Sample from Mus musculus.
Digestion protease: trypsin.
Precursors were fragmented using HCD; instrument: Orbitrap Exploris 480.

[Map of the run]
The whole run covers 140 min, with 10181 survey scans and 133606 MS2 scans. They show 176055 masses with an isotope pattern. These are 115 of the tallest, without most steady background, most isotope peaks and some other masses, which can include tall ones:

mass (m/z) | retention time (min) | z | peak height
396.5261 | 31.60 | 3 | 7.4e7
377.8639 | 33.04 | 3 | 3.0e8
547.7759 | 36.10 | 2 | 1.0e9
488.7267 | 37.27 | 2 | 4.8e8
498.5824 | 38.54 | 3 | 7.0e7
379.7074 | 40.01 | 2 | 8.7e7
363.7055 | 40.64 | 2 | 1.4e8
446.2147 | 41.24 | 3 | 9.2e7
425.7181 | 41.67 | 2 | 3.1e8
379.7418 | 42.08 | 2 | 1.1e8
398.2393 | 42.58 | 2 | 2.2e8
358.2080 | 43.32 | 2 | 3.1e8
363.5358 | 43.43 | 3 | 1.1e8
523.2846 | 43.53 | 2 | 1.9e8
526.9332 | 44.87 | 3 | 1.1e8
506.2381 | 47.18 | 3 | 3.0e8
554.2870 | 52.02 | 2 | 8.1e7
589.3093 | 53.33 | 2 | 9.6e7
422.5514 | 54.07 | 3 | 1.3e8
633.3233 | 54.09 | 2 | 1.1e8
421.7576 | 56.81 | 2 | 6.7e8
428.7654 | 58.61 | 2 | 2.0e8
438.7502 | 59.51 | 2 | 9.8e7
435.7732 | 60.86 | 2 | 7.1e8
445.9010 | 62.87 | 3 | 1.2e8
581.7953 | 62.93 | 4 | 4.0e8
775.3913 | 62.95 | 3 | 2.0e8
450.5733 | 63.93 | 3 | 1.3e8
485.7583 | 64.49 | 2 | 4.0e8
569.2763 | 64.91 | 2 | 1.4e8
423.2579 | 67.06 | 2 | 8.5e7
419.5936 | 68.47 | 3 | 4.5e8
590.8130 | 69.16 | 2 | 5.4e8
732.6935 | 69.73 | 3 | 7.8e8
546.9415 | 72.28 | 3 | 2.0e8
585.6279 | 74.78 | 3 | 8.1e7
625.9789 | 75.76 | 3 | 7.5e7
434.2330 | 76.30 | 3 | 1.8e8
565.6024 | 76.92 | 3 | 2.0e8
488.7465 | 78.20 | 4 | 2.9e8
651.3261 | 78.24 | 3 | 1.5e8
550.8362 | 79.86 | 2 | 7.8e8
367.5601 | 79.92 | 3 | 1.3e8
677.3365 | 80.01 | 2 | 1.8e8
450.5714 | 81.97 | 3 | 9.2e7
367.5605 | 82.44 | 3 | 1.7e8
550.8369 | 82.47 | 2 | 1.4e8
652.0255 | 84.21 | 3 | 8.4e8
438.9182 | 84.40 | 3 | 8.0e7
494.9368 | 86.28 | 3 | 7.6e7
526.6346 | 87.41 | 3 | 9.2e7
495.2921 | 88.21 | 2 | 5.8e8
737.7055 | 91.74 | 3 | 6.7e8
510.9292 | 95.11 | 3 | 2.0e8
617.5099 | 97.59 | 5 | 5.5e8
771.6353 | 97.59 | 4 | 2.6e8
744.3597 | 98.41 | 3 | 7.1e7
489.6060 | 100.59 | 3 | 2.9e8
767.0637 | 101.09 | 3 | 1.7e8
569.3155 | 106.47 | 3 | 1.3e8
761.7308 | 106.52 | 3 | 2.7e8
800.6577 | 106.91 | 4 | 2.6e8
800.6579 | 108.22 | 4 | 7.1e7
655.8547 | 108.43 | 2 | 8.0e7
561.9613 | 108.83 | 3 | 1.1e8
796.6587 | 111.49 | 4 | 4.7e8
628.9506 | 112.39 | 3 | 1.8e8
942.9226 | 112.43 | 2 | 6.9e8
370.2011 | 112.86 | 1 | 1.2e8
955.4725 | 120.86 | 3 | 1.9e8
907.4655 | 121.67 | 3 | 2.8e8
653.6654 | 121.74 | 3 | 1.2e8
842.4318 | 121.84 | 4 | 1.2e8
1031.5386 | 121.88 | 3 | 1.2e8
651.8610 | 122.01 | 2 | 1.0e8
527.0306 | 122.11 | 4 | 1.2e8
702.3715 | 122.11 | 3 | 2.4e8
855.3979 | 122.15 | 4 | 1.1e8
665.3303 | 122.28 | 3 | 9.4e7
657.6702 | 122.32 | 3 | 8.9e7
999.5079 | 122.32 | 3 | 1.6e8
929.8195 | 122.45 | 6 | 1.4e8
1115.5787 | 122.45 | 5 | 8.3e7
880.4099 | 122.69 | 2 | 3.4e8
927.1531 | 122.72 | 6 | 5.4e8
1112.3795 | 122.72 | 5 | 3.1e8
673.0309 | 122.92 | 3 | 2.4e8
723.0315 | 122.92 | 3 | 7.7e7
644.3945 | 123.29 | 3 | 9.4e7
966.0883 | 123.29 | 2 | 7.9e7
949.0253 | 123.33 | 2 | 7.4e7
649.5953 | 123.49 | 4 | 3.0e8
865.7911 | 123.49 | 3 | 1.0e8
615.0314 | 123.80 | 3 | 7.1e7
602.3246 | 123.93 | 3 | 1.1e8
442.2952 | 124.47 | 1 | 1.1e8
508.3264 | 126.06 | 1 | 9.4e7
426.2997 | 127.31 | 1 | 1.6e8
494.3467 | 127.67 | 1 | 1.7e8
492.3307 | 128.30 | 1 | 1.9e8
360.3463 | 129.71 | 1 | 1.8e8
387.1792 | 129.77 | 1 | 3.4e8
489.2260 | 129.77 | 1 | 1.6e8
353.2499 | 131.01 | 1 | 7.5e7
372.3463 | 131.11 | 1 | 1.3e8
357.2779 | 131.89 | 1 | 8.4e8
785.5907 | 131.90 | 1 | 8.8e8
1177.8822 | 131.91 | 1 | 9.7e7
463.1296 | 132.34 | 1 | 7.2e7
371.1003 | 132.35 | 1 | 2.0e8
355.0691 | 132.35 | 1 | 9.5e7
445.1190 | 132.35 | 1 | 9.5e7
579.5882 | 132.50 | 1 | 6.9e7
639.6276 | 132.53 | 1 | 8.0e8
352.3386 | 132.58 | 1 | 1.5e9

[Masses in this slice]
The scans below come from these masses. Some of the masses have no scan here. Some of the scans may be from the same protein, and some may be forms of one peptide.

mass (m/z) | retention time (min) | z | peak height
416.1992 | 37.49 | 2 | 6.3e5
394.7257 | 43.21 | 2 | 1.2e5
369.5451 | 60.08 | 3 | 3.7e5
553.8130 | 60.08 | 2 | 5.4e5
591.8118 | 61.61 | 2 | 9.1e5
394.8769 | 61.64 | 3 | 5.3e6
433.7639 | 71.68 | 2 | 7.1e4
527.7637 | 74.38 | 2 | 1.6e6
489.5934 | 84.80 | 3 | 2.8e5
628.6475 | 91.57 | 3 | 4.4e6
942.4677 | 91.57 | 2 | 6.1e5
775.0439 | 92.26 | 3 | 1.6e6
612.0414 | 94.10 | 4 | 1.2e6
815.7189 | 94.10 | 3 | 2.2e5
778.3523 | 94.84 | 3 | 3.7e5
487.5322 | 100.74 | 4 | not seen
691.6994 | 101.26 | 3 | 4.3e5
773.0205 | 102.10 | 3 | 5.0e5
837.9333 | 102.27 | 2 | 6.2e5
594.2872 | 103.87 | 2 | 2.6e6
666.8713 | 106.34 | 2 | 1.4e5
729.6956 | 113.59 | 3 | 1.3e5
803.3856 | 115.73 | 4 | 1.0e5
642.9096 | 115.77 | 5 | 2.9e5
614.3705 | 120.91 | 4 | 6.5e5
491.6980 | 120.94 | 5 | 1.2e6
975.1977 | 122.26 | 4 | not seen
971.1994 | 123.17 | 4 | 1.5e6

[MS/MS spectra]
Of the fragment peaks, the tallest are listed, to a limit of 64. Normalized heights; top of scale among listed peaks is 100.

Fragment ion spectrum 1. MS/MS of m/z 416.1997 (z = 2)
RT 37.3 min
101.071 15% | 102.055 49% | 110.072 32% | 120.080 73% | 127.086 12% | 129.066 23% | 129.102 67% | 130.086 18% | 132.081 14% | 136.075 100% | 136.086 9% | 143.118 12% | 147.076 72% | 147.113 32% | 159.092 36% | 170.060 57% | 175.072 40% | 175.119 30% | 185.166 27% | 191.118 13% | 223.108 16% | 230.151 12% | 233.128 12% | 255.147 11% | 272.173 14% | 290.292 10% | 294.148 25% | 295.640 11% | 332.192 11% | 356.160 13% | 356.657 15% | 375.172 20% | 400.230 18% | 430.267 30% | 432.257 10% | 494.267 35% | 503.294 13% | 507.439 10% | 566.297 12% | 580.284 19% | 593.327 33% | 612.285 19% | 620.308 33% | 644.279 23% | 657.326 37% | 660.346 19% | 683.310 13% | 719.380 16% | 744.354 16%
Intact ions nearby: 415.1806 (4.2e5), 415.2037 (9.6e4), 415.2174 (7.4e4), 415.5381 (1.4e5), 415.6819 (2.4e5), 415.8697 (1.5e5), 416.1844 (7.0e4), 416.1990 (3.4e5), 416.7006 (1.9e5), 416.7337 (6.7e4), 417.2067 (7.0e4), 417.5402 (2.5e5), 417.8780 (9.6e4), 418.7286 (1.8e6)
Annotated peaks:
| m/z | ion |
|---|---|
| 147.113 | y1 |
| 294.148 | y2 |
| 494.267 | y4 |
| 657.326 | y5 |
| 744.354 | y6 |
| 175.072 | b2 |
| 129.102 | y1-H2O |
| 130.086 | y1-NH3 |
| 230.151 | y2-CH4SO |
| 430.267 | y4-CH4SO |
| 593.327 | y5-CH4SO |
| 147.076 | a2 |
| 136.075 | Imm-Y |
Match: SSYSLM(ox)K (near certain, 99%)
From: Macrophage mannose receptor 1 (Mrc1, Q61830)

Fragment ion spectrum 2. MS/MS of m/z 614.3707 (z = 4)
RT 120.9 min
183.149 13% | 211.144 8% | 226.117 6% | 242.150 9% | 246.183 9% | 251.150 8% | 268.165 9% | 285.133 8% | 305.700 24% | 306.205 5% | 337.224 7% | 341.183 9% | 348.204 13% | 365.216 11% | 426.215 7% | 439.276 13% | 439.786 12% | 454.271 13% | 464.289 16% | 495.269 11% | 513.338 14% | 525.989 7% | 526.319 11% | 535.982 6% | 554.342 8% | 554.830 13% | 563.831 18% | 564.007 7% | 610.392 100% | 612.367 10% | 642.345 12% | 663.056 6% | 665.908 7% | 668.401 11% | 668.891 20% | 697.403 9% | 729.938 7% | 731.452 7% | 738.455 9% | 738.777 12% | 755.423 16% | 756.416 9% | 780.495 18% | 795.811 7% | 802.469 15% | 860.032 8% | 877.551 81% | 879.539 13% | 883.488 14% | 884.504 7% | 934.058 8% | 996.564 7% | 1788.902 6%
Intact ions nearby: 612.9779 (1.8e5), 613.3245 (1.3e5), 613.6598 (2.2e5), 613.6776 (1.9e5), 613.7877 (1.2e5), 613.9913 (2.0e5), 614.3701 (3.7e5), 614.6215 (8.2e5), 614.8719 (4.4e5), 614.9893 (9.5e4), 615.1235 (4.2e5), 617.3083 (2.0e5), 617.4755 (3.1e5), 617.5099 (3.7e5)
Annotated peaks:
| m/z | ion |
|---|---|
| 246.183 | y2 |
| 513.338 | y5 |
| 610.392 | y6 |
| 305.700 | y6^2 |
| 780.495 | y8 |
| 877.551 | y9 |
| 439.276 | y9^2 |
| 665.908 | y13^2 |
| 860.032 | y16^2 |
| 668.401 | y18^3 |
| 738.455 | y20^3 |
| 242.150 | b3 |
| 883.488 | b8 |
| 996.564 | b9 |
| 183.149 | internal-LP-CO |
| 211.144 | internal-LP |
| 251.150 | internal-LH |
| 268.165 | internal-GLP |
| 285.133 | internal-HF |
| 341.183 | internal-KPD |
| 348.204 | internal-PLH |
| 365.216 | internal-PGLP |
| 464.289 | internal-PGPLV |
| 495.269 | internal-PLHF |
| 642.345 | internal-PLHFF |
| 755.423 | internal-PLHFFI |
Match: AGLPLHFFIKPDKLPGLPGPLVK (near certain, 99%)
From: Macrophage-expressed gene 1 protein (Mpeg1, A1L314)

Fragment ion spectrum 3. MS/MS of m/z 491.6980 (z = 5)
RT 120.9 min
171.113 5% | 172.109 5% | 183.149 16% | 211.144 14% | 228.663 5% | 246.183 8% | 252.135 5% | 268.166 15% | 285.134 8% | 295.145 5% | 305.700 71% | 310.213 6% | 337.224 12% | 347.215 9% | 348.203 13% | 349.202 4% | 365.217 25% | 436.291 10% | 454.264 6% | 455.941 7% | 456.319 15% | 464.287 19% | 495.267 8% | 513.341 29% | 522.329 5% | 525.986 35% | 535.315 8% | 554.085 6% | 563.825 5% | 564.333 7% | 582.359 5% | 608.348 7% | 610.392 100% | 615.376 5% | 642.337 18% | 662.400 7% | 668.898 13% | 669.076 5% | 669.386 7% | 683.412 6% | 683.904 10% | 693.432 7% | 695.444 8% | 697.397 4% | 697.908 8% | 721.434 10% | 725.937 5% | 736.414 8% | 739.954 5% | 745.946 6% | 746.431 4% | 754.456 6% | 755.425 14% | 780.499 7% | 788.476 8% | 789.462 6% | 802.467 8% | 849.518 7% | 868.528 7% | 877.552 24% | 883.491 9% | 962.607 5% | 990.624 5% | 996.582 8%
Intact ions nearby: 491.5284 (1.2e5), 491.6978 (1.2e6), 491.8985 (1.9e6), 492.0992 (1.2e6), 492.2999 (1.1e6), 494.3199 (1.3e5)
Same neutral mass as scan 2, in a different charge state and at about the same time. Recurring here: that scan's b8, y2, y5, y6, y6^2, y8 and y9.
Annotated peaks:
| m/z | ion |
|---|---|
| 246.183 | y2 |
| 456.319 | y4 |
| 228.663 | y4^2 |
| 513.341 | y5 |
| 610.392 | y6 |
| 305.700 | y6^2 |
| 780.499 | y8 |
| 877.552 | y9 |
| 736.414 | b7 |
| 883.491 | b8 |
| 789.462 | b14^2 |
| 171.113 | internal-GL |
| 183.149 | internal-LP-CO |
| 211.144 | internal-LP |
| 252.135 | internal-PGP |
| 268.166 | internal-GLP |
| 285.134 | internal-HF |
| 295.145 | internal-FF |
| 310.213 | internal-PLV |
| 348.203 | internal-PLH |
| 365.217 | internal-PGLP |
| 454.264 | internal-IKPD |
| 464.287 | internal-PGPLV |
| 642.337 | internal-PLHFF |
| 755.425 | internal-PLHFFI |
Match: AGLPLHFFIKPDKLPGLPGPLVK (very likely, 90%)
From: Macrophage-expressed gene 1 protein (Mpeg1, A1L314)

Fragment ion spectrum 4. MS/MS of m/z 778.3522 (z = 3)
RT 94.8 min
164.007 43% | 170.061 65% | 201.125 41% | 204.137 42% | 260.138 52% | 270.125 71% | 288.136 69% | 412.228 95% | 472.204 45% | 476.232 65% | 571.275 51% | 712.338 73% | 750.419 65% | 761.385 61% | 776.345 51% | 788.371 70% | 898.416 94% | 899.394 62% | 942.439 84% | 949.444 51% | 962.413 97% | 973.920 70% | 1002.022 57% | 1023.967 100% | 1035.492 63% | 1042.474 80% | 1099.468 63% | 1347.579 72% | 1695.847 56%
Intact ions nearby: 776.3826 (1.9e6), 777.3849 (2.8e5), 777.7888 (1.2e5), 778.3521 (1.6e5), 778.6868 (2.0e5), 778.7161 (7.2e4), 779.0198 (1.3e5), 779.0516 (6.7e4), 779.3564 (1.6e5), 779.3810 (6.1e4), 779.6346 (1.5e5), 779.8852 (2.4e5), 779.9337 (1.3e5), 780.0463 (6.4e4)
Annotated peaks:
| m/z | ion |
|---|---|
| 476.232 | y4 |
| 776.345 | y7 |
| 962.413 | y8 |
| 1099.468 | y9 |
| 1347.579 | y11 |
| 973.920 | y16^2 |
| 288.136 | b2 |
| 412.228 | y4-CH4SO |
| 712.338 | y7-CH4SO |
| 898.416 | y8-CH4SO |
| 270.125 | b2-H2O |
| 260.138 | a2 |
| 472.204 | internal-VDEQ |
Match: WTVDEQVQFTHWNADM(ox)PGR (very likely, 90%)
From: Macrophage mannose receptor 1 (Mrc1, Q61830)

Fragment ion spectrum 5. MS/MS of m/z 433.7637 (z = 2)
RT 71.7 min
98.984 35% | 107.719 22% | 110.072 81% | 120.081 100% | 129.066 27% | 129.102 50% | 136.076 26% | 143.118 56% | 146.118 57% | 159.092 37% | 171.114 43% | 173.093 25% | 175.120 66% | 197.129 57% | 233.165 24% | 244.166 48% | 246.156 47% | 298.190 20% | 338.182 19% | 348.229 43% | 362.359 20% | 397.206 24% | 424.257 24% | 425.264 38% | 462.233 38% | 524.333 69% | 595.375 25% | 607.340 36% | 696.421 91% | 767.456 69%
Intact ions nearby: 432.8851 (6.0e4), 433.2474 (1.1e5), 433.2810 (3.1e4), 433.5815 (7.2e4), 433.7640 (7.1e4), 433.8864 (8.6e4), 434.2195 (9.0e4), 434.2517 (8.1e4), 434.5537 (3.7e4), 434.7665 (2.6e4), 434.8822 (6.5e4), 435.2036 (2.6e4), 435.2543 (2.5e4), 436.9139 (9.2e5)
Annotated peaks:
| m/z | ion |
|---|---|
| 175.120 | y1 |
| 425.264 | y3 |
| 524.333 | y4 |
| 595.375 | y5 |
| 298.190 | y5^2 |
| 696.421 | y6 |
| 767.456 | y7 |
| 171.114 | b2 |
| 424.257 | b5-H2O |
| 143.118 | a2 |
| 244.166 | a3 |
| 173.093 | internal-AT |
| 110.072 | Imm-H |
Match: VATAVLHR (near certain, 99%)
From: Plexin-B2 (Plxnb2, B2RXS4)

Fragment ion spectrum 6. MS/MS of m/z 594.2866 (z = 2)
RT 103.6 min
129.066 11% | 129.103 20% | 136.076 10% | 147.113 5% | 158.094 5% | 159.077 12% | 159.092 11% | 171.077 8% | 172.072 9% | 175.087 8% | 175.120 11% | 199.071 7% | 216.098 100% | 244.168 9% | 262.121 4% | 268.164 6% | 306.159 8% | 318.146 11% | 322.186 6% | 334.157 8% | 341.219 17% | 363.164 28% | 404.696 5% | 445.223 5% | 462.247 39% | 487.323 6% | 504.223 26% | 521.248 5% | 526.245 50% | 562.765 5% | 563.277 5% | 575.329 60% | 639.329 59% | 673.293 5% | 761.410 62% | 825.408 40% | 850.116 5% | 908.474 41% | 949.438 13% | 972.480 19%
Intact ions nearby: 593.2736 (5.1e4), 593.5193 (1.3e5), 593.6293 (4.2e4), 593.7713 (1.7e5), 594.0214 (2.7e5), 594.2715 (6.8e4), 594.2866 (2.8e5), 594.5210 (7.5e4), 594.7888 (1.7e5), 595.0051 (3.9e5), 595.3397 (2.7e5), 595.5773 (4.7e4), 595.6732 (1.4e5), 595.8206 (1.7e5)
Annotated peaks:
| m/z | ion |
|---|---|
| 175.120 | y1 |
| 322.186 | y2 |
| 526.245 | y4 |
| 639.329 | y5 |
| 825.408 | y6 |
| 972.480 | y7 |
| 216.098 | b2 |
| 363.164 | b3 |
| 158.094 | y1-NH3 |
| 462.247 | y4-CH4SO |
| 575.329 | y5-CH4SO |
| 761.410 | y6-CH4SO |
| 404.696 | y6-NH3^2 |
| 908.474 | y7-CH4SO |
| 199.071 | b2-NH3 |
| 262.121 | internal-NF |
| 306.159 | internal-FW-CO |
| 318.146 | internal-IGM(ox) |
| 334.157 | internal-FW |
| 159.092 | Imm-W |
Match: TNFWIGM(ox)FR (near certain, 99%)
From: Macrophage mannose receptor 1 (Mrc1, Q61830)

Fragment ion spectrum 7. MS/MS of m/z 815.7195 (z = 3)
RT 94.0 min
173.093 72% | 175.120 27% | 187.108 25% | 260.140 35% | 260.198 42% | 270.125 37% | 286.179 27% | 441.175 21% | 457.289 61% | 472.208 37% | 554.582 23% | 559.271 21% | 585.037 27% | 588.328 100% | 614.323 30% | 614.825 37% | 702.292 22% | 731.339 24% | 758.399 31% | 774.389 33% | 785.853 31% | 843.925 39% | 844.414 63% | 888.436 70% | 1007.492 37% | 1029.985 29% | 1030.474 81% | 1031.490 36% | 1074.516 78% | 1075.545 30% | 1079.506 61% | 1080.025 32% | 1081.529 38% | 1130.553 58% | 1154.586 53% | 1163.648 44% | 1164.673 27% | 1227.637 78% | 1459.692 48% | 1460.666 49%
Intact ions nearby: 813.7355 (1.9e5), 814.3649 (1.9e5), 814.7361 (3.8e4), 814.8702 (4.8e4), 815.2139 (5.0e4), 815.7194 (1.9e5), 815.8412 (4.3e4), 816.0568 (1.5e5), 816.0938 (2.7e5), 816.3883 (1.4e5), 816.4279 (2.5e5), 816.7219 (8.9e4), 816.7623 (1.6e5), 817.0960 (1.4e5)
Relative to scan 4, the neutral mass is about 112.10 Da heavier. Moved by the same mass, divided by the ion's charge: scan 4's y4 to 588.328 (y5 here), y7 to 888.436 (y8 here), y8 to 1074.516 (y9 here), y11 to 1459.692 (y12 here), y16^2 to 1029.985 (y17^2 here).
Annotated peaks:
| m/z | ion |
|---|---|
| 457.289 | y4 |
| 588.328 | y5 |
| 774.389 | y7 |
| 888.436 | y8 |
| 1074.516 | y9 |
| 1459.692 | y12 |
| 843.925 | y14^2 |
| 1029.985 | y17^2 |
| 1079.506 | y18^2 |
| 785.853 | y13-NH3^2 |
| 270.125 | b2-H2O |
| 260.140 | a2 |
| 472.208 | internal-VDEQ |
Match: WTVDEQVQFTHWNADMPGRK (very likely, 90%)
From: Macrophage mannose receptor 1 (Mrc1, Q61830)

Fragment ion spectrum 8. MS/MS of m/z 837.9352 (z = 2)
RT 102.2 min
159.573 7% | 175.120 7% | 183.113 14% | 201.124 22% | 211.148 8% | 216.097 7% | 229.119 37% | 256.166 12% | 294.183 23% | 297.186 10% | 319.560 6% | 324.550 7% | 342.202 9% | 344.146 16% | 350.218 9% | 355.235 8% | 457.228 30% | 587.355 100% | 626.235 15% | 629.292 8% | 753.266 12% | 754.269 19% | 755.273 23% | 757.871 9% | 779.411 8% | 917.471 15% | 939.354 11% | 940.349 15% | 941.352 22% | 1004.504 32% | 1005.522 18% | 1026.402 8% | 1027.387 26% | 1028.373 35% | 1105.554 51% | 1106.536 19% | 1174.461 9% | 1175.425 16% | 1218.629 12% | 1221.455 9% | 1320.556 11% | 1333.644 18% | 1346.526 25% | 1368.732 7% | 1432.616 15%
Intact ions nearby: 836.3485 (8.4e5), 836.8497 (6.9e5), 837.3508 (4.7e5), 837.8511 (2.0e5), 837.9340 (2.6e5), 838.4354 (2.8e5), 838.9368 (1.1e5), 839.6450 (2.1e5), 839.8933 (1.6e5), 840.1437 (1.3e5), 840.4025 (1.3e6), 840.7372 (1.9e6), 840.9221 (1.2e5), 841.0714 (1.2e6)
Annotated peaks:
| m/z | ion |
|---|---|
| 294.183 | y2 |
| 587.355 | y5 |
| 917.471 | y8 |
| 1004.504 | y9 |
| 1105.554 | y10 |
| 1218.629 | y11 |
| 229.119 | b2 |
| 342.202 | b3 |
| 457.228 | b4 |
| 201.124 | a2 |
| 216.097 | internal-SQ |
| 344.146 | internal-DLD |
Match: LDLDLTSDSQPPVFK (near certain, 99%)
From: Transcription intermediary factor 1-beta (Trim28, Q62318)

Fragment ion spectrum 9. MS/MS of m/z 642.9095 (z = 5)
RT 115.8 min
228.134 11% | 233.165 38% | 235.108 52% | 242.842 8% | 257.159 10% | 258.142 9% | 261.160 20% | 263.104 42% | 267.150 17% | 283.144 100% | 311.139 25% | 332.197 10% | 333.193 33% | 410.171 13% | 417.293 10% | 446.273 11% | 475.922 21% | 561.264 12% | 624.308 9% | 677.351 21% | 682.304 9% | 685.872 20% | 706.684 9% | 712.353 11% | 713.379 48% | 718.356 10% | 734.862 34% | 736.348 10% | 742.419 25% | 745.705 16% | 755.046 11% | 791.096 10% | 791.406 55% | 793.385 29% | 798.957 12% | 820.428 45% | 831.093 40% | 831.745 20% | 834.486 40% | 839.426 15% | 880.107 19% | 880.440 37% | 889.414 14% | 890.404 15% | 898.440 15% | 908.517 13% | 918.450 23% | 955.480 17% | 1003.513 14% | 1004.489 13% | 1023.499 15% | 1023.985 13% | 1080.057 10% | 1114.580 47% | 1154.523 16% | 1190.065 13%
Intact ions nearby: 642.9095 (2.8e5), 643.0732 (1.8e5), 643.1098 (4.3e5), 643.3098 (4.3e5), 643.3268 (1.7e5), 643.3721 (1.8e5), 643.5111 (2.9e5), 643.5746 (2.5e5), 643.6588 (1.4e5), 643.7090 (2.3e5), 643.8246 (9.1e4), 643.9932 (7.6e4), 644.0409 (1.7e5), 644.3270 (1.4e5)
Annotated peaks:
| m/z | ion |
|---|---|
| 333.193 | y2 |
| 446.273 | y3 |
| 713.379 | y11^2 |
| 475.922 | y11^3 |
| 839.426 | y13^2 |
| 1003.513 | y16^2 |
| 755.046 | y18^3 |
| 793.385 | y19^3 |
| 831.093 | y20^3 |
| 880.107 | y21^3 |
| 918.450 | y22^3 |
| 311.139 | b2 |
| 283.144 | a2 |
| 410.171 | internal-FFD |
| 880.440 | y21^3+i |
Match: YFFDFLDEQAEKHDIRDEDTIHIWK (very likely, 90%)
From: Plexin-B2 (Plxnb2, B2RXS4)

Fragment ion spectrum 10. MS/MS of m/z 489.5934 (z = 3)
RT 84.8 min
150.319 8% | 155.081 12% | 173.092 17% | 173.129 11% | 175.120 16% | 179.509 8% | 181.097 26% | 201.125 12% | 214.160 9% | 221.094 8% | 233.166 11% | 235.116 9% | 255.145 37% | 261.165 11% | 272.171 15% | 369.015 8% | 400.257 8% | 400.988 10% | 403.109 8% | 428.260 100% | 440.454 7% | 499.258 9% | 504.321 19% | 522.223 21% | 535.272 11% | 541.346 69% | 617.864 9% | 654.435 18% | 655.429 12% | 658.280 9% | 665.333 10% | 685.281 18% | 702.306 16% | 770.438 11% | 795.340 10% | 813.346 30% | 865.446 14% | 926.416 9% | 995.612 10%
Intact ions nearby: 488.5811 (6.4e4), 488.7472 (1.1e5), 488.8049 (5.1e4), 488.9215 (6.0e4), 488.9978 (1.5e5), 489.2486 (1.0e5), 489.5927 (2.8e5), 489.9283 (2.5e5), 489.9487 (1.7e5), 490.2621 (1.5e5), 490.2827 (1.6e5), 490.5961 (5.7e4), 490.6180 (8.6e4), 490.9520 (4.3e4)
Annotated peaks: no ion series assigned
Match: unidentified

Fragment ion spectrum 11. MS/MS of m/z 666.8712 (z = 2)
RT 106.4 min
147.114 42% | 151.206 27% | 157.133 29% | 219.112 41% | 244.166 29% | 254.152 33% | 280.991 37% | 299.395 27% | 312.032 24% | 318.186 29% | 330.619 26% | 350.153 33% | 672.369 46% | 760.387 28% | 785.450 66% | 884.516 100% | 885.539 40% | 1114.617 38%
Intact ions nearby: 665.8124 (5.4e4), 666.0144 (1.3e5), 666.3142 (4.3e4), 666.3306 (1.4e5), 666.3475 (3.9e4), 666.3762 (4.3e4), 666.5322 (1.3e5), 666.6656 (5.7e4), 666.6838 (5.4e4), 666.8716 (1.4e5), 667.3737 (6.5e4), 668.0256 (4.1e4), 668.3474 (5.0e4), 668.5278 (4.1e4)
Annotated peaks:
| m/z | ion |
|---|---|
| 672.369 | y6 |
| 785.450 | y7 |
| 884.516 | y8 |
| 1114.617 | y10 |
| 219.112 | b2 |
| 350.153 | b3 |
Match: FAMVVIAEPLRS (very likely, 90%)
From: Plexin-B2 (Plxnb2, B2RXS4)

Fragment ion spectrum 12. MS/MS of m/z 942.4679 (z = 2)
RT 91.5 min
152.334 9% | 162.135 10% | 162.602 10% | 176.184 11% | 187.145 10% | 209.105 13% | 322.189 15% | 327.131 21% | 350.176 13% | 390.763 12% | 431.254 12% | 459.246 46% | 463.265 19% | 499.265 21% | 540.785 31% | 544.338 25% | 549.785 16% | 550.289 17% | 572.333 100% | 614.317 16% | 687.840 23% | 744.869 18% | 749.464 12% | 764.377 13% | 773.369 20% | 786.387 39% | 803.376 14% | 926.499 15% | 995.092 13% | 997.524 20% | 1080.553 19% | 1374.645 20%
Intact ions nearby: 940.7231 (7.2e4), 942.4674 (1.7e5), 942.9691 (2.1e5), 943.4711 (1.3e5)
Annotated peaks:
| m/z | ion |
|---|---|
| 209.105 | b2 |
| 322.189 | b3 |
| 459.246 | b4 |
| 572.333 | b5 |
| 926.499 | b8 |
| 997.524 | b9 |
| 499.265 | b9^2 |
| 549.785 | b10^2 |
| 687.840 | b12^2 |
| 744.869 | b13^2 |
| 773.369 | y13-NH3^2 |
| 1080.553 | b10-H2O |
| 540.785 | b10-H2O^2 |
| 614.317 | b11-H2O^2 |
| 786.387 | b14-H2O^2 |
| 431.254 | a4 |
| 544.338 | a5 |
| 550.289 | b10^2+i |
Match: HALHIPQEATFENTLY (near certain, 99%)
From: Macrophage mannose receptor 1 (Mrc1, Q61830)

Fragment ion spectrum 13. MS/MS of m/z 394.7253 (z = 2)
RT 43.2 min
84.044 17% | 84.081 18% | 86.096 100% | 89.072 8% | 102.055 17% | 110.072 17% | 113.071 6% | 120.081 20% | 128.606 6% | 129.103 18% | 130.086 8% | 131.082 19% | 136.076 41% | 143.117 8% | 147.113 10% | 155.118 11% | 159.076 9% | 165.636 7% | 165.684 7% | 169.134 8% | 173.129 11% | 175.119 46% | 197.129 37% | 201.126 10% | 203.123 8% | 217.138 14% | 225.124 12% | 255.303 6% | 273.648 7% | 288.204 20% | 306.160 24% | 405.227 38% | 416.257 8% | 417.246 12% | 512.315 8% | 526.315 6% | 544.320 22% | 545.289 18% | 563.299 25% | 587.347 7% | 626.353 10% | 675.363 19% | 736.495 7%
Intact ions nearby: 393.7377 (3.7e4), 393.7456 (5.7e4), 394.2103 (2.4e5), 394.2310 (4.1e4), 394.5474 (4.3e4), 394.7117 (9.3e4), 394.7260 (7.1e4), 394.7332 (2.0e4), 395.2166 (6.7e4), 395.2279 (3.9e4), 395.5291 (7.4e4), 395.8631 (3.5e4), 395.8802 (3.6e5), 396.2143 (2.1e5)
Annotated peaks: no ion series assigned
Match: no peptide assigned

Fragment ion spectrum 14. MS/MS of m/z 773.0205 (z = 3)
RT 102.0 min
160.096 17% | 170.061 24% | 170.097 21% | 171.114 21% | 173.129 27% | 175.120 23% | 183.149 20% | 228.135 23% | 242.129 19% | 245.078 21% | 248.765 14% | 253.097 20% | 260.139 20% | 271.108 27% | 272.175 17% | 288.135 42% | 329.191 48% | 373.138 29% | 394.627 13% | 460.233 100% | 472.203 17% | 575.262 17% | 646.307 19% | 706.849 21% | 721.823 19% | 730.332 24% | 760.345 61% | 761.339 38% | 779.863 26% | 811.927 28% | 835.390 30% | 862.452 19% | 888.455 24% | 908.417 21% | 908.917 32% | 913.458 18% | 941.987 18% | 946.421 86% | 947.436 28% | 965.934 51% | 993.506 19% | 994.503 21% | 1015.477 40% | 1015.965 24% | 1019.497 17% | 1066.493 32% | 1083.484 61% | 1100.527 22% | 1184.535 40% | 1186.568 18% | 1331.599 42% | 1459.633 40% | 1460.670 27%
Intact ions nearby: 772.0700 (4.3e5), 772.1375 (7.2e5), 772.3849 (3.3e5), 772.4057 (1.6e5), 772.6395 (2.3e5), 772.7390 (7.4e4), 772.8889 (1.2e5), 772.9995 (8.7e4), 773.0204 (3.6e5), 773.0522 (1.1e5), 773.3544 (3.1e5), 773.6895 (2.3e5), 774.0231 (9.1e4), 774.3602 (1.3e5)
Relative to scan 4, this peptide measures about 16.00 Da lighter. The peaks in common include that scan's b2. Moved by the same mass: scan 4's y4 to 460.233, y7 to 760.345, y8 to 946.421, y9 to 1083.484, y11 to 1331.599.
Annotated peaks:
| m/z | ion |
|---|---|
| 175.120 | y1 |
| 329.191 | y3 |
| 460.233 | y4 |
| 575.262 | y5 |
| 646.307 | y6 |
| 760.345 | y7 |
| 946.421 | y8 |
| 1083.484 | y9 |
| 1184.535 | y10 |
| 1331.599 | y11 |
| 730.332 | y12^2 |
| 779.863 | y13^2 |
| 908.417 | y15^2 |
| 965.934 | y16^2 |
| 1015.477 | y17^2 |
| 288.135 | b2 |
| 721.823 | y12-NH3^2 |
| 835.390 | y14-NH3^2 |
| 260.139 | a2 |
| 228.135 | internal-QV |
| 245.078 | internal-DE |
| 373.138 | internal-DEQ |
| 472.203 | internal-VDEQ |
| 908.917 | y15^2+i |
Match: WTVDEQVQFTHWNADMPGR (near certain, 99%)
From: Macrophage mannose receptor 1 (Mrc1, Q61830)

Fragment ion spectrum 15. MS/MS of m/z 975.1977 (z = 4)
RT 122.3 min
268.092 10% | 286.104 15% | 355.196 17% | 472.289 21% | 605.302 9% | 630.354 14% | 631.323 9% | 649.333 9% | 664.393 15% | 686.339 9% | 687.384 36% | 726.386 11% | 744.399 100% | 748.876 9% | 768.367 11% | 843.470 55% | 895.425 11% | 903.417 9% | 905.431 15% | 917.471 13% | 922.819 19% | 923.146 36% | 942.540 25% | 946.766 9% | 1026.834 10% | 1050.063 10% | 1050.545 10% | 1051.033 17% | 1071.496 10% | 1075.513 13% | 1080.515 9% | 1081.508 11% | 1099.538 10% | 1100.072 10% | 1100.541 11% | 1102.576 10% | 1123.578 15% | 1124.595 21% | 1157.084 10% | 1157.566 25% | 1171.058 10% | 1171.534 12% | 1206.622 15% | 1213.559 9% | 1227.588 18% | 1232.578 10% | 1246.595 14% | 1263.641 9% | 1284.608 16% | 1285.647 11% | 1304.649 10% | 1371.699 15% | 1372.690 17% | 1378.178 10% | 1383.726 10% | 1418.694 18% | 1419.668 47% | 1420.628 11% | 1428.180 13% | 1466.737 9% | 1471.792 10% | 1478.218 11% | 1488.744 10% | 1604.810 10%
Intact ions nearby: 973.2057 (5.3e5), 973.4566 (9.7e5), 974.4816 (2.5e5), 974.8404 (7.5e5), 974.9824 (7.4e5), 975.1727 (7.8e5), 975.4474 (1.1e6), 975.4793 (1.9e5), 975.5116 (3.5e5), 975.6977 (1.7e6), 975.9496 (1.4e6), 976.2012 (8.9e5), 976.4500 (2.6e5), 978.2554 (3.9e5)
Annotated peaks:
| m/z | ion |
|---|---|
| 605.302 | y5 |
| 768.367 | y6 |
| 905.431 | y7 |
| 1246.595 | y11 |
| 1418.694 | y13 |
| 1232.578 | y32^3 |
| 286.104 | b3-H2O |
Match: DSTFNAWTGLNDINAEHM(ox)FLWTAGQGVHYTNWGK (toss-up, 60%)
From: Macrophage mannose receptor 1 (Mrc1, Q61830), if the peptide is right

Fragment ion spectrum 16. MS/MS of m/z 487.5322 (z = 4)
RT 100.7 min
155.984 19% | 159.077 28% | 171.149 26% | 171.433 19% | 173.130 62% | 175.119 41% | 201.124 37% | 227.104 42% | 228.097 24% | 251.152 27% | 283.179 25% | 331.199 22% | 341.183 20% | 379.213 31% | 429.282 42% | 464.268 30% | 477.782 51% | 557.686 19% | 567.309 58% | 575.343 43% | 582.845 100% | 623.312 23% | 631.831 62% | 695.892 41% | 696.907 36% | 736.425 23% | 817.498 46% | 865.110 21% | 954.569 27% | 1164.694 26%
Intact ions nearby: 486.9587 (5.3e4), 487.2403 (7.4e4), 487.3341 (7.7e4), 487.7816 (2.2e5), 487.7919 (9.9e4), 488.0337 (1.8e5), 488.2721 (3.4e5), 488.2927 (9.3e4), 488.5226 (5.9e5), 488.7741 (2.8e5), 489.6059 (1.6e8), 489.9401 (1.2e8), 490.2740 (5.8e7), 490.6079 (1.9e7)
Annotated peaks:
| m/z | ion |
|---|---|
| 429.282 | y4 |
| 817.498 | y7 |
| 954.569 | y8 |
| 477.782 | y8^2 |
| 1164.694 | y10 |
| 582.845 | y10^2 |
| 695.892 | y12^2 |
| 464.268 | y12^3 |
| 159.077 | b2 |
| 736.425 | y13-H2O^2 |
| 228.097 | b3-H2O |
| 341.183 | b4-H2O |
| 173.130 | internal-SI-CO |
| 201.124 | internal-SI |
| 227.104 | internal-PE |
| 251.152 | internal-LH |
| 283.179 | internal-PGK |
Match: GTSIVVPEPLHFQLPGKK (very likely, 90%)
From: Ufm1-specific protease 2 (Ufsp2, Q99K23)

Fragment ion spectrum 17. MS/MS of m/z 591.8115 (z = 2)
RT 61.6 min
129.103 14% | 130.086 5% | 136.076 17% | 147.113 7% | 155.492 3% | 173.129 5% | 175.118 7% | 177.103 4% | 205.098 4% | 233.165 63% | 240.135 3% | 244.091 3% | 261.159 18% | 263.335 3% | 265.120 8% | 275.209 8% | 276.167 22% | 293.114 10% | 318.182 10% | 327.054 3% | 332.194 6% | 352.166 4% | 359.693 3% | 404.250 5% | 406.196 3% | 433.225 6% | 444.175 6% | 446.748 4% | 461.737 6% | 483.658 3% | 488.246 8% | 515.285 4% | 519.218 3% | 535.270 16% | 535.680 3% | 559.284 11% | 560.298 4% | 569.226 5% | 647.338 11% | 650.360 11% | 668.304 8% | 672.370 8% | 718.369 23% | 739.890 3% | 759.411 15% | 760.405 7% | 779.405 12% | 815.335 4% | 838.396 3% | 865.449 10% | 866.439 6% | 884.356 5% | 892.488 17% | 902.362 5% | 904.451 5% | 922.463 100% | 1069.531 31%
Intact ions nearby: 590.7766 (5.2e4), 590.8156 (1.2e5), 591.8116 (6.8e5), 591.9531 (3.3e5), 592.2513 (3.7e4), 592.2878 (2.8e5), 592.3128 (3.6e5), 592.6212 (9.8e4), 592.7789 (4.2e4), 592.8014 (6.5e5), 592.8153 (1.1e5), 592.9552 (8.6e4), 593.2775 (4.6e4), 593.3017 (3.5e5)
Annotated peaks:
| m/z | ion |
|---|---|
| 147.113 | y1 |
| 275.209 | y2 |
| 404.250 | y3 |
| 647.338 | y5 |
| 718.369 | y6 |
| 359.693 | y6^2 |
| 865.449 | y7 |
| 433.225 | y7^2 |
| 922.463 | y8 |
| 461.737 | y8^2 |
| 1069.531 | y9 |
| 535.270 | y9^2 |
| 261.159 | b2 |
| 318.182 | b3 |
| 129.103 | y1-H2O |
| 130.086 | y1-NH3 |
| 515.285 | y4-H2O |
| 904.451 | y8-H2O |
| 233.165 | a2 |
| 177.103 | internal-FG-CO |
| 205.098 | internal-FG |
| 244.091 | internal-NE |
| 352.166 | internal-FGF |
| 444.175 | internal-ANEE |
Match: IFGFANEEKK (near certain, 99%)
From: Macrophage mannose receptor 1 (Mrc1, Q61830)
Apparently also in the isolation window: YELEAFKER, charge 2, m/z 592.80; its peaks: y1 175.118, b2 293.114, b3 406.196, y5 650.360, y6 779.405, y7 892.488

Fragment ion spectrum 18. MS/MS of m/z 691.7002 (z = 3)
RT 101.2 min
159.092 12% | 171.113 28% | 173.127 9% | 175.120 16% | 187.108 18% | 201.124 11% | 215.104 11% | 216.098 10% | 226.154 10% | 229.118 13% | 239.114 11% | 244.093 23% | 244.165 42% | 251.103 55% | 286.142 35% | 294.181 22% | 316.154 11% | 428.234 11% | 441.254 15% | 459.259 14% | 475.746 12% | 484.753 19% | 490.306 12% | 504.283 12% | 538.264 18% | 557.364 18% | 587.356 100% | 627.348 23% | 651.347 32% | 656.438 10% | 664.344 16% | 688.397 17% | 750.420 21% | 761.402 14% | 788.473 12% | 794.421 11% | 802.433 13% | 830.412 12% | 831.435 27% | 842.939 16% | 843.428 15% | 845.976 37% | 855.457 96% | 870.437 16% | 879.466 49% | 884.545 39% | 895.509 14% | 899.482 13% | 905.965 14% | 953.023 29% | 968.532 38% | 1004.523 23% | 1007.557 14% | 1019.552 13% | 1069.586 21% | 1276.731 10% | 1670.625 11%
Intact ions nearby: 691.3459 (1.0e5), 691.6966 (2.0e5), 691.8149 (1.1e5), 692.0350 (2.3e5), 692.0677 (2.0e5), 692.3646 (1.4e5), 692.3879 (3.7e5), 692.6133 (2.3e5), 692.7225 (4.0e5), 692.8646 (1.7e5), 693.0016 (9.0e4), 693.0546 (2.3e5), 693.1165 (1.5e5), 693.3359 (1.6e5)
Against scan 8, this peptide measures about 398.22 Da heavier. Recurring here: scan 8's y2, y5 and y9. Moved by the same mass: scan 8's b2 to 627.348 (b5 here), b4 to 855.457 (b7 here).
Annotated peaks:
| m/z | ion |
|---|---|
| 294.181 | y2 |
| 490.306 | y4 |
| 587.356 | y5 |
| 802.433 | y7 |
| 1004.523 | y9 |
| 627.348 | b5 |
| 855.457 | b7 |
| 428.234 | b7^2 |
| 968.532 | b8 |
| 1069.586 | b9 |
| 441.254 | internal-PPVF |
Match: LERLDLDLTSDSQPPVFK (very likely, 90%)
From: Transcription intermediary factor 1-beta (Trim28, Q62318)

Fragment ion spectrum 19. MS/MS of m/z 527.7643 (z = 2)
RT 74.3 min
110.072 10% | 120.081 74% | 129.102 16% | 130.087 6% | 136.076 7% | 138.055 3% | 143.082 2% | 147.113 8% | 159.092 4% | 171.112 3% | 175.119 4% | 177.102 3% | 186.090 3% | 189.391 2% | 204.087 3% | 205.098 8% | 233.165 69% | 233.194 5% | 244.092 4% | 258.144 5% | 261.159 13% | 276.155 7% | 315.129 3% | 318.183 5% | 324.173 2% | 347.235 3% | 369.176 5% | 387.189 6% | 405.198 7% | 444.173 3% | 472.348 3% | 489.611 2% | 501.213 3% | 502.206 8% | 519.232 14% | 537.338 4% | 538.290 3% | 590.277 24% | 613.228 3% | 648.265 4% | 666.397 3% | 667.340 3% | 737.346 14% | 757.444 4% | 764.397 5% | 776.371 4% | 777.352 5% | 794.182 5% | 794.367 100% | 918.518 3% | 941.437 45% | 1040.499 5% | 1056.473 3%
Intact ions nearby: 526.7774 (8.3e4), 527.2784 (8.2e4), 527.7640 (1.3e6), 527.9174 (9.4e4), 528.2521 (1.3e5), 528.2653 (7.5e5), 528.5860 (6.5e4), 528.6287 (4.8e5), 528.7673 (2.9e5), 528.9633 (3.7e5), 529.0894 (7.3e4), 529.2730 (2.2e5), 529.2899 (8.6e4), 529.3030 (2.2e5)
Relative to scan 17, this peptide measures about 128.09 Da lighter. Shared peaks include that scan's b2, b3 and y1. Shifted by that mass, divided by the ion's charge: scan 17's y3 to 276.155 (y2 here), y6 to 590.277 (y5 here), y7 to 737.346 (y6 here), y7^2 to 369.176 (y6^2 here), y8 to 794.367 (y7 here).
Annotated peaks:
| m/z | ion |
|---|---|
| 147.113 | y1 |
| 276.155 | y2 |
| 405.198 | y3 |
| 590.277 | y5 |
| 737.346 | y6 |
| 369.176 | y6^2 |
| 794.367 | y7 |
| 941.437 | y8 |
| 261.159 | b2 |
| 318.183 | b3 |
| 129.102 | y1-H2O |
| 130.087 | y1-NH3 |
| 258.144 | y2-H2O |
| 387.189 | y3-H2O |
| 233.165 | a2 |
| 177.102 | internal-FG-CO |
| 205.098 | internal-FG |
| 244.092 | internal-NE |
| 315.129 | internal-ANE |
| 444.173 | internal-ANEE |
| 120.081 | Imm-F |
Match: IFGFANEEK (near certain, 99%)
From: Macrophage mannose receptor 1 (Mrc1, Q61830)

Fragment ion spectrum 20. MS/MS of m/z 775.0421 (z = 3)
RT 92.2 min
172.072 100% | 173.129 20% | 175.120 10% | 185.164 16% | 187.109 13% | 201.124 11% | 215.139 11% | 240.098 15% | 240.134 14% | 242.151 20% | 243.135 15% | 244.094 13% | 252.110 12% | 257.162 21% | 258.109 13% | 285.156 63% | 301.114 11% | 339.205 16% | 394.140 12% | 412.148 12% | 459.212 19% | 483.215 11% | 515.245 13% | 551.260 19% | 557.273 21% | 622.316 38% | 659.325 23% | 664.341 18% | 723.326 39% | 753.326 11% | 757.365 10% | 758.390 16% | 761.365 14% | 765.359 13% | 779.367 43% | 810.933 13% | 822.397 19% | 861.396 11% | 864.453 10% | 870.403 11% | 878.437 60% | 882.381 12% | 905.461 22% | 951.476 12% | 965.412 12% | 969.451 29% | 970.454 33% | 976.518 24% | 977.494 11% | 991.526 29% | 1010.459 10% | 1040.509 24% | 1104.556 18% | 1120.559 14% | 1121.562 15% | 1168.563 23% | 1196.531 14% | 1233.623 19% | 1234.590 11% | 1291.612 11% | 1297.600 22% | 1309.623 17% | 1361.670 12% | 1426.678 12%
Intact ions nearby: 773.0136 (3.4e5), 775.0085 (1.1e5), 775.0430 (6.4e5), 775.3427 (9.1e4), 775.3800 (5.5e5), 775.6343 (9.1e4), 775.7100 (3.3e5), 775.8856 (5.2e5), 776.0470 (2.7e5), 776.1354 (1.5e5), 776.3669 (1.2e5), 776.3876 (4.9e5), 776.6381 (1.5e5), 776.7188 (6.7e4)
Annotated peaks:
| m/z | ion |
|---|---|
| 175.120 | y1 |
| 459.212 | y3 |
| 723.326 | y5 |
| 822.397 | y6 |
| 969.451 | y7 |
| 1040.509 | y8 |
| 1168.563 | y9 |
| 1297.600 | y10 |
| 870.403 | y14^2 |
| 970.454 | y16^2 |
| 172.072 | b2 |
| 285.156 | b3 |
| 659.325 | y5-CH4SO |
| 905.461 | y7-CH4SO |
| 1104.556 | y9-CH4SO |
| 1361.670 | y11-CH4SO |
| 861.396 | y14-H2O^2 |
| 257.162 | a3 |
Match: GNLVSIENAQEQAFVTYHM(ox)R (near certain, 99%)
From: Macrophage mannose receptor 1 (Mrc1, Q61830)
Apparently also in the isolation window: NHFPGEAETLYNSLEPSYQK, charge 3, m/z 775.37; its peaks: b2 252.110, y5 622.316, y7 864.453, b8 882.381, y8 951.476

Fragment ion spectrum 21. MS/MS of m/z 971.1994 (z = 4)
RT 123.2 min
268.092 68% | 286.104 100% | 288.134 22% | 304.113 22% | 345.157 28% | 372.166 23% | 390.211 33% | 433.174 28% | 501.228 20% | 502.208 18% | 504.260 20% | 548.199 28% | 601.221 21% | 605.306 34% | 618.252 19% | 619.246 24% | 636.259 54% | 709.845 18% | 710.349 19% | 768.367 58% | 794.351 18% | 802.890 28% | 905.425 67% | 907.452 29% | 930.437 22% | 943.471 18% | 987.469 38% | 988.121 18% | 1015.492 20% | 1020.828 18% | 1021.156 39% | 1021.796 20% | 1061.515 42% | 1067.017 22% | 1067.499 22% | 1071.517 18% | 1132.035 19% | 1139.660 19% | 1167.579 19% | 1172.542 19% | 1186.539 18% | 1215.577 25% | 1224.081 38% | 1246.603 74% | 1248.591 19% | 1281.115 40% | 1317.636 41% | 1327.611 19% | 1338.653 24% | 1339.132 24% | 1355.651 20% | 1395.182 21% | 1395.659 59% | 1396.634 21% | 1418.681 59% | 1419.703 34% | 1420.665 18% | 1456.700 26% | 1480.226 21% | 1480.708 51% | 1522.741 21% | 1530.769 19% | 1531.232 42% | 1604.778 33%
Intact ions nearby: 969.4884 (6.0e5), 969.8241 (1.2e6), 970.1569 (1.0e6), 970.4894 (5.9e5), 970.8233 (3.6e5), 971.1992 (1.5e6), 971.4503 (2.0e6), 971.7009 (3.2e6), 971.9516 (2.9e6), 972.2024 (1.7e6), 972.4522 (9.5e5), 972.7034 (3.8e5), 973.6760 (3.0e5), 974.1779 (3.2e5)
Annotated peaks:
| m/z | ion |
|---|---|
| 390.211 | y3 |
| 504.260 | y4 |
| 605.306 | y5 |
| 768.367 | y6 |
| 905.425 | y7 |
| 1061.515 | y9 |
| 1246.603 | y11 |
| 1317.636 | y12 |
| 1418.681 | y13 |
| 709.845 | y13^2 |
| 1604.778 | y14 |
| 802.890 | y14^2 |
| 1067.017 | y18^2 |
| 1224.081 | y21^2 |
| 930.437 | y24^3 |
| 1480.226 | y26^2 |
| 1020.828 | y27^3 |
| 304.113 | b3 |
| 636.259 | b6 |
| 987.469 | y8-NH3 |
| 1172.542 | y10-NH3 |
| 1215.577 | y21-NH3^2 |
| 286.104 | b3-H2O |
| 433.174 | b4-H2O |
| 548.199 | b5-NH3 |
| 618.252 | b6-H2O |
| 619.246 | b6-NH3 |
| 288.134 | internal-WT |
| 345.157 | internal-WTG |
| 372.166 | internal-NAW |
| 710.349 | y13^2+i |
| 1021.156 | y27^3+i |
Match: DSTFNAWTGLNDINAEHMFLWTAGQGVHYTNWGK (near certain, 99%)
From: Macrophage mannose receptor 1 (Mrc1, Q61830)

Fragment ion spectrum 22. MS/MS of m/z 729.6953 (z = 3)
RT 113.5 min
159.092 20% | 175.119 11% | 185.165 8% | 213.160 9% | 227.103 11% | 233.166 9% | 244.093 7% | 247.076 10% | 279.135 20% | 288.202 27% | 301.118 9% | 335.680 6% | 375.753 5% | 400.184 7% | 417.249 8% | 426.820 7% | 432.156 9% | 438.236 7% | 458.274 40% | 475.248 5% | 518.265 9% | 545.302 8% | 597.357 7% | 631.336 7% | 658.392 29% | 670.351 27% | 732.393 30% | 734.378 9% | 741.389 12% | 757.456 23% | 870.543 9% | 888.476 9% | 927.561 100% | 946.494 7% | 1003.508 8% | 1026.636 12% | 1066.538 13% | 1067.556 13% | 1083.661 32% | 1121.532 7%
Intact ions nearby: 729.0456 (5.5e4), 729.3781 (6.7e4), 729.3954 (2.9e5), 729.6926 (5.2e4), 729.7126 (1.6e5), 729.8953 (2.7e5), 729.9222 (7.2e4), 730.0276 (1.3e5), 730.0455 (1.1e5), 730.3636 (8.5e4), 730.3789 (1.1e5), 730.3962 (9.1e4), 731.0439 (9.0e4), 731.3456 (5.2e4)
Annotated peaks:
| m/z | ion |
|---|---|
| 175.119 | y1 |
| 458.274 | y4 |
| 670.351 | y6 |
| 335.680 | y6^2 |
| 741.389 | y7 |
| 1066.538 | y10 |
| 734.378 | b7 |
| 1121.532 | b10 |
| 159.092 | Imm-W |
Match: ASGYLELSNWPEVAPDPSVR (very likely, 90%)
From: AP-3 complex subunit beta-1 (Ap3b1, Q9Z1T1)
Apparently also in the isolation window: MDQGVGLVLQELR, charge 2, m/z 729.39; its peaks: b2 247.076, y2 288.202, y3 417.249, b4 432.156, y4 545.302, y5 658.392, y6 757.456, y7 870.543, y8 927.561, y9 1026.636

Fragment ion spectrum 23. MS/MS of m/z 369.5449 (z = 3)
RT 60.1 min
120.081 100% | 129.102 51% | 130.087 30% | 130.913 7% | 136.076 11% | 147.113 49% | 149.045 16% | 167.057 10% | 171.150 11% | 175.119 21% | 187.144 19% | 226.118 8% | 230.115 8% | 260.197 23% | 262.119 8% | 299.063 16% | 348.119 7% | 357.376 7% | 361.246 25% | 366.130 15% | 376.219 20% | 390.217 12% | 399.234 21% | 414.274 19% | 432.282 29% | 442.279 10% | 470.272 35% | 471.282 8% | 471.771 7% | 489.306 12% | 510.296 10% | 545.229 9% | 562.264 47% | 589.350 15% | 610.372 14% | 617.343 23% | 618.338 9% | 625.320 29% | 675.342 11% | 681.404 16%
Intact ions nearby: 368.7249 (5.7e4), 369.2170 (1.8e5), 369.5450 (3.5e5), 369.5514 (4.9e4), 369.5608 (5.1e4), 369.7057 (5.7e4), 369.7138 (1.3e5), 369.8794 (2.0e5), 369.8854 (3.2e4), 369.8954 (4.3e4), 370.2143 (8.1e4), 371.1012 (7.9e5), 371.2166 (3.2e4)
Annotated peaks:
| m/z | ion |
|---|---|
| 147.113 | y1 |
| 260.197 | y2 |
| 361.246 | y3 |
| 432.282 | y4 |
| 390.217 | b3 |
| 562.264 | b5 |
| 675.342 | b6 |
| 129.102 | y1-H2O |
| 130.087 | y1-NH3 |
| 414.274 | y4-H2O |
| 226.118 | b2-NH3 |
| 545.229 | b5-NH3 |
| 262.119 | internal-NF |
| 120.081 | Imm-F |
Match: KNFGDLATIK (near certain, 99%)
From: Macrophage mannose receptor 1 (Mrc1, Q61830)
Apparently also in the isolation window: RLEAFLTQK, charge 3, m/z 369.22; its peaks: y3 376.219, b3 399.234, b4 470.272, y4 489.306, b5 617.343

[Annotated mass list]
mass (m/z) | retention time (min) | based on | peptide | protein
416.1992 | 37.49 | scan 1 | SSYSLM(ox)K | Mrc1
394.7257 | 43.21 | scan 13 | no label | -
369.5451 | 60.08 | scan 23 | KNFGDLATIK | Mrc1
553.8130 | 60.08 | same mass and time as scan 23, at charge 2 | KNFGDLATIK | Mrc1
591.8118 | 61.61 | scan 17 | IFGFANEEKK | Mrc1
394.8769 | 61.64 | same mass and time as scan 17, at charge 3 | IFGFANEEKK | Mrc1
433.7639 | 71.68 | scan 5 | VATAVLHR | Plxnb2
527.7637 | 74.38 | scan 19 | IFGFANEEK | Mrc1
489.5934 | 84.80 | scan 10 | no label | -
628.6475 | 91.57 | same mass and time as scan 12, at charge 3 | HALHIPQEATFENTLY | Mrc1
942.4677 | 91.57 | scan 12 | HALHIPQEATFENTLY | Mrc1
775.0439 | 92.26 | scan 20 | GNLVSIENAQEQAFVTYHM(ox)R | Mrc1
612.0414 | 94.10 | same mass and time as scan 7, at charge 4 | WTVDEQVQFTHWNADMPGRK | Mrc1
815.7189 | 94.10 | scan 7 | WTVDEQVQFTHWNADMPGRK | Mrc1
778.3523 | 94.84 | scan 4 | WTVDEQVQFTHWNADM(ox)PGR | Mrc1
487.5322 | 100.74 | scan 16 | GTSIVVPEPLHFQLPGKK | Ufsp2
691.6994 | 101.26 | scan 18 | LERLDLDLTSDSQPPVFK | Trim28
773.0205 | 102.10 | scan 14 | WTVDEQVQFTHWNADMPGR | Mrc1
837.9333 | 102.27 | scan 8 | LDLDLTSDSQPPVFK | Trim28
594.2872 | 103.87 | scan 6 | TNFWIGM(ox)FR | Mrc1
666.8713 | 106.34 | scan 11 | FAMVVIAEPLRS | Plxnb2
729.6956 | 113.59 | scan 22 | ASGYLELSNWPEVAPDPSVR | Ap3b1
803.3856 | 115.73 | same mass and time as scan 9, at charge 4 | YFFDFLDEQAEKHDIRDEDTIHIWK | Plxnb2
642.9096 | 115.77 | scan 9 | YFFDFLDEQAEKHDIRDEDTIHIWK | Plxnb2
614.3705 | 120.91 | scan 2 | AGLPLHFFIKPDKLPGLPGPLVK | Mpeg1
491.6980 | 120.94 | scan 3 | AGLPLHFFIKPDKLPGLPGPLVK | Mpeg1
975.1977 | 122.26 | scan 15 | DSTFNAWTGLNDINAEHM(ox)FLWTAGQGVHYTNWGK (uncertain) | Mrc1, if the peptide is right
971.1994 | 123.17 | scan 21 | DSTFNAWTGLNDINAEHMFLWTAGQGVHYTNWGK | Mrc1

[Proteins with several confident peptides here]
- Scans 1, 4, 6, 7, 12, 14, 17, 19, 20, 21 and 23: 10 peptides of Macrophage mannose receptor 1 (Mrc1, Q61830). These scans cover residues 578-597, 830-839, 958-967, 981-1034, 1104-1110, 1292-1300 and 1414-1429 of its 1456 residues. Scan 15 may belong here too.
- Scans 5, 9 and 11: 3 peptides of Plexin-B2 (Plxnb2, B2RXS4). These scans cover residues 382-389, 1017-1028 and 1660-1684 of its 1842 residues.
- Scans 8 and 18: 2 peptides of Transcription intermediary factor 1-beta (Trim28, Q62318). These scans cover residues 490-507 of its 834 residues.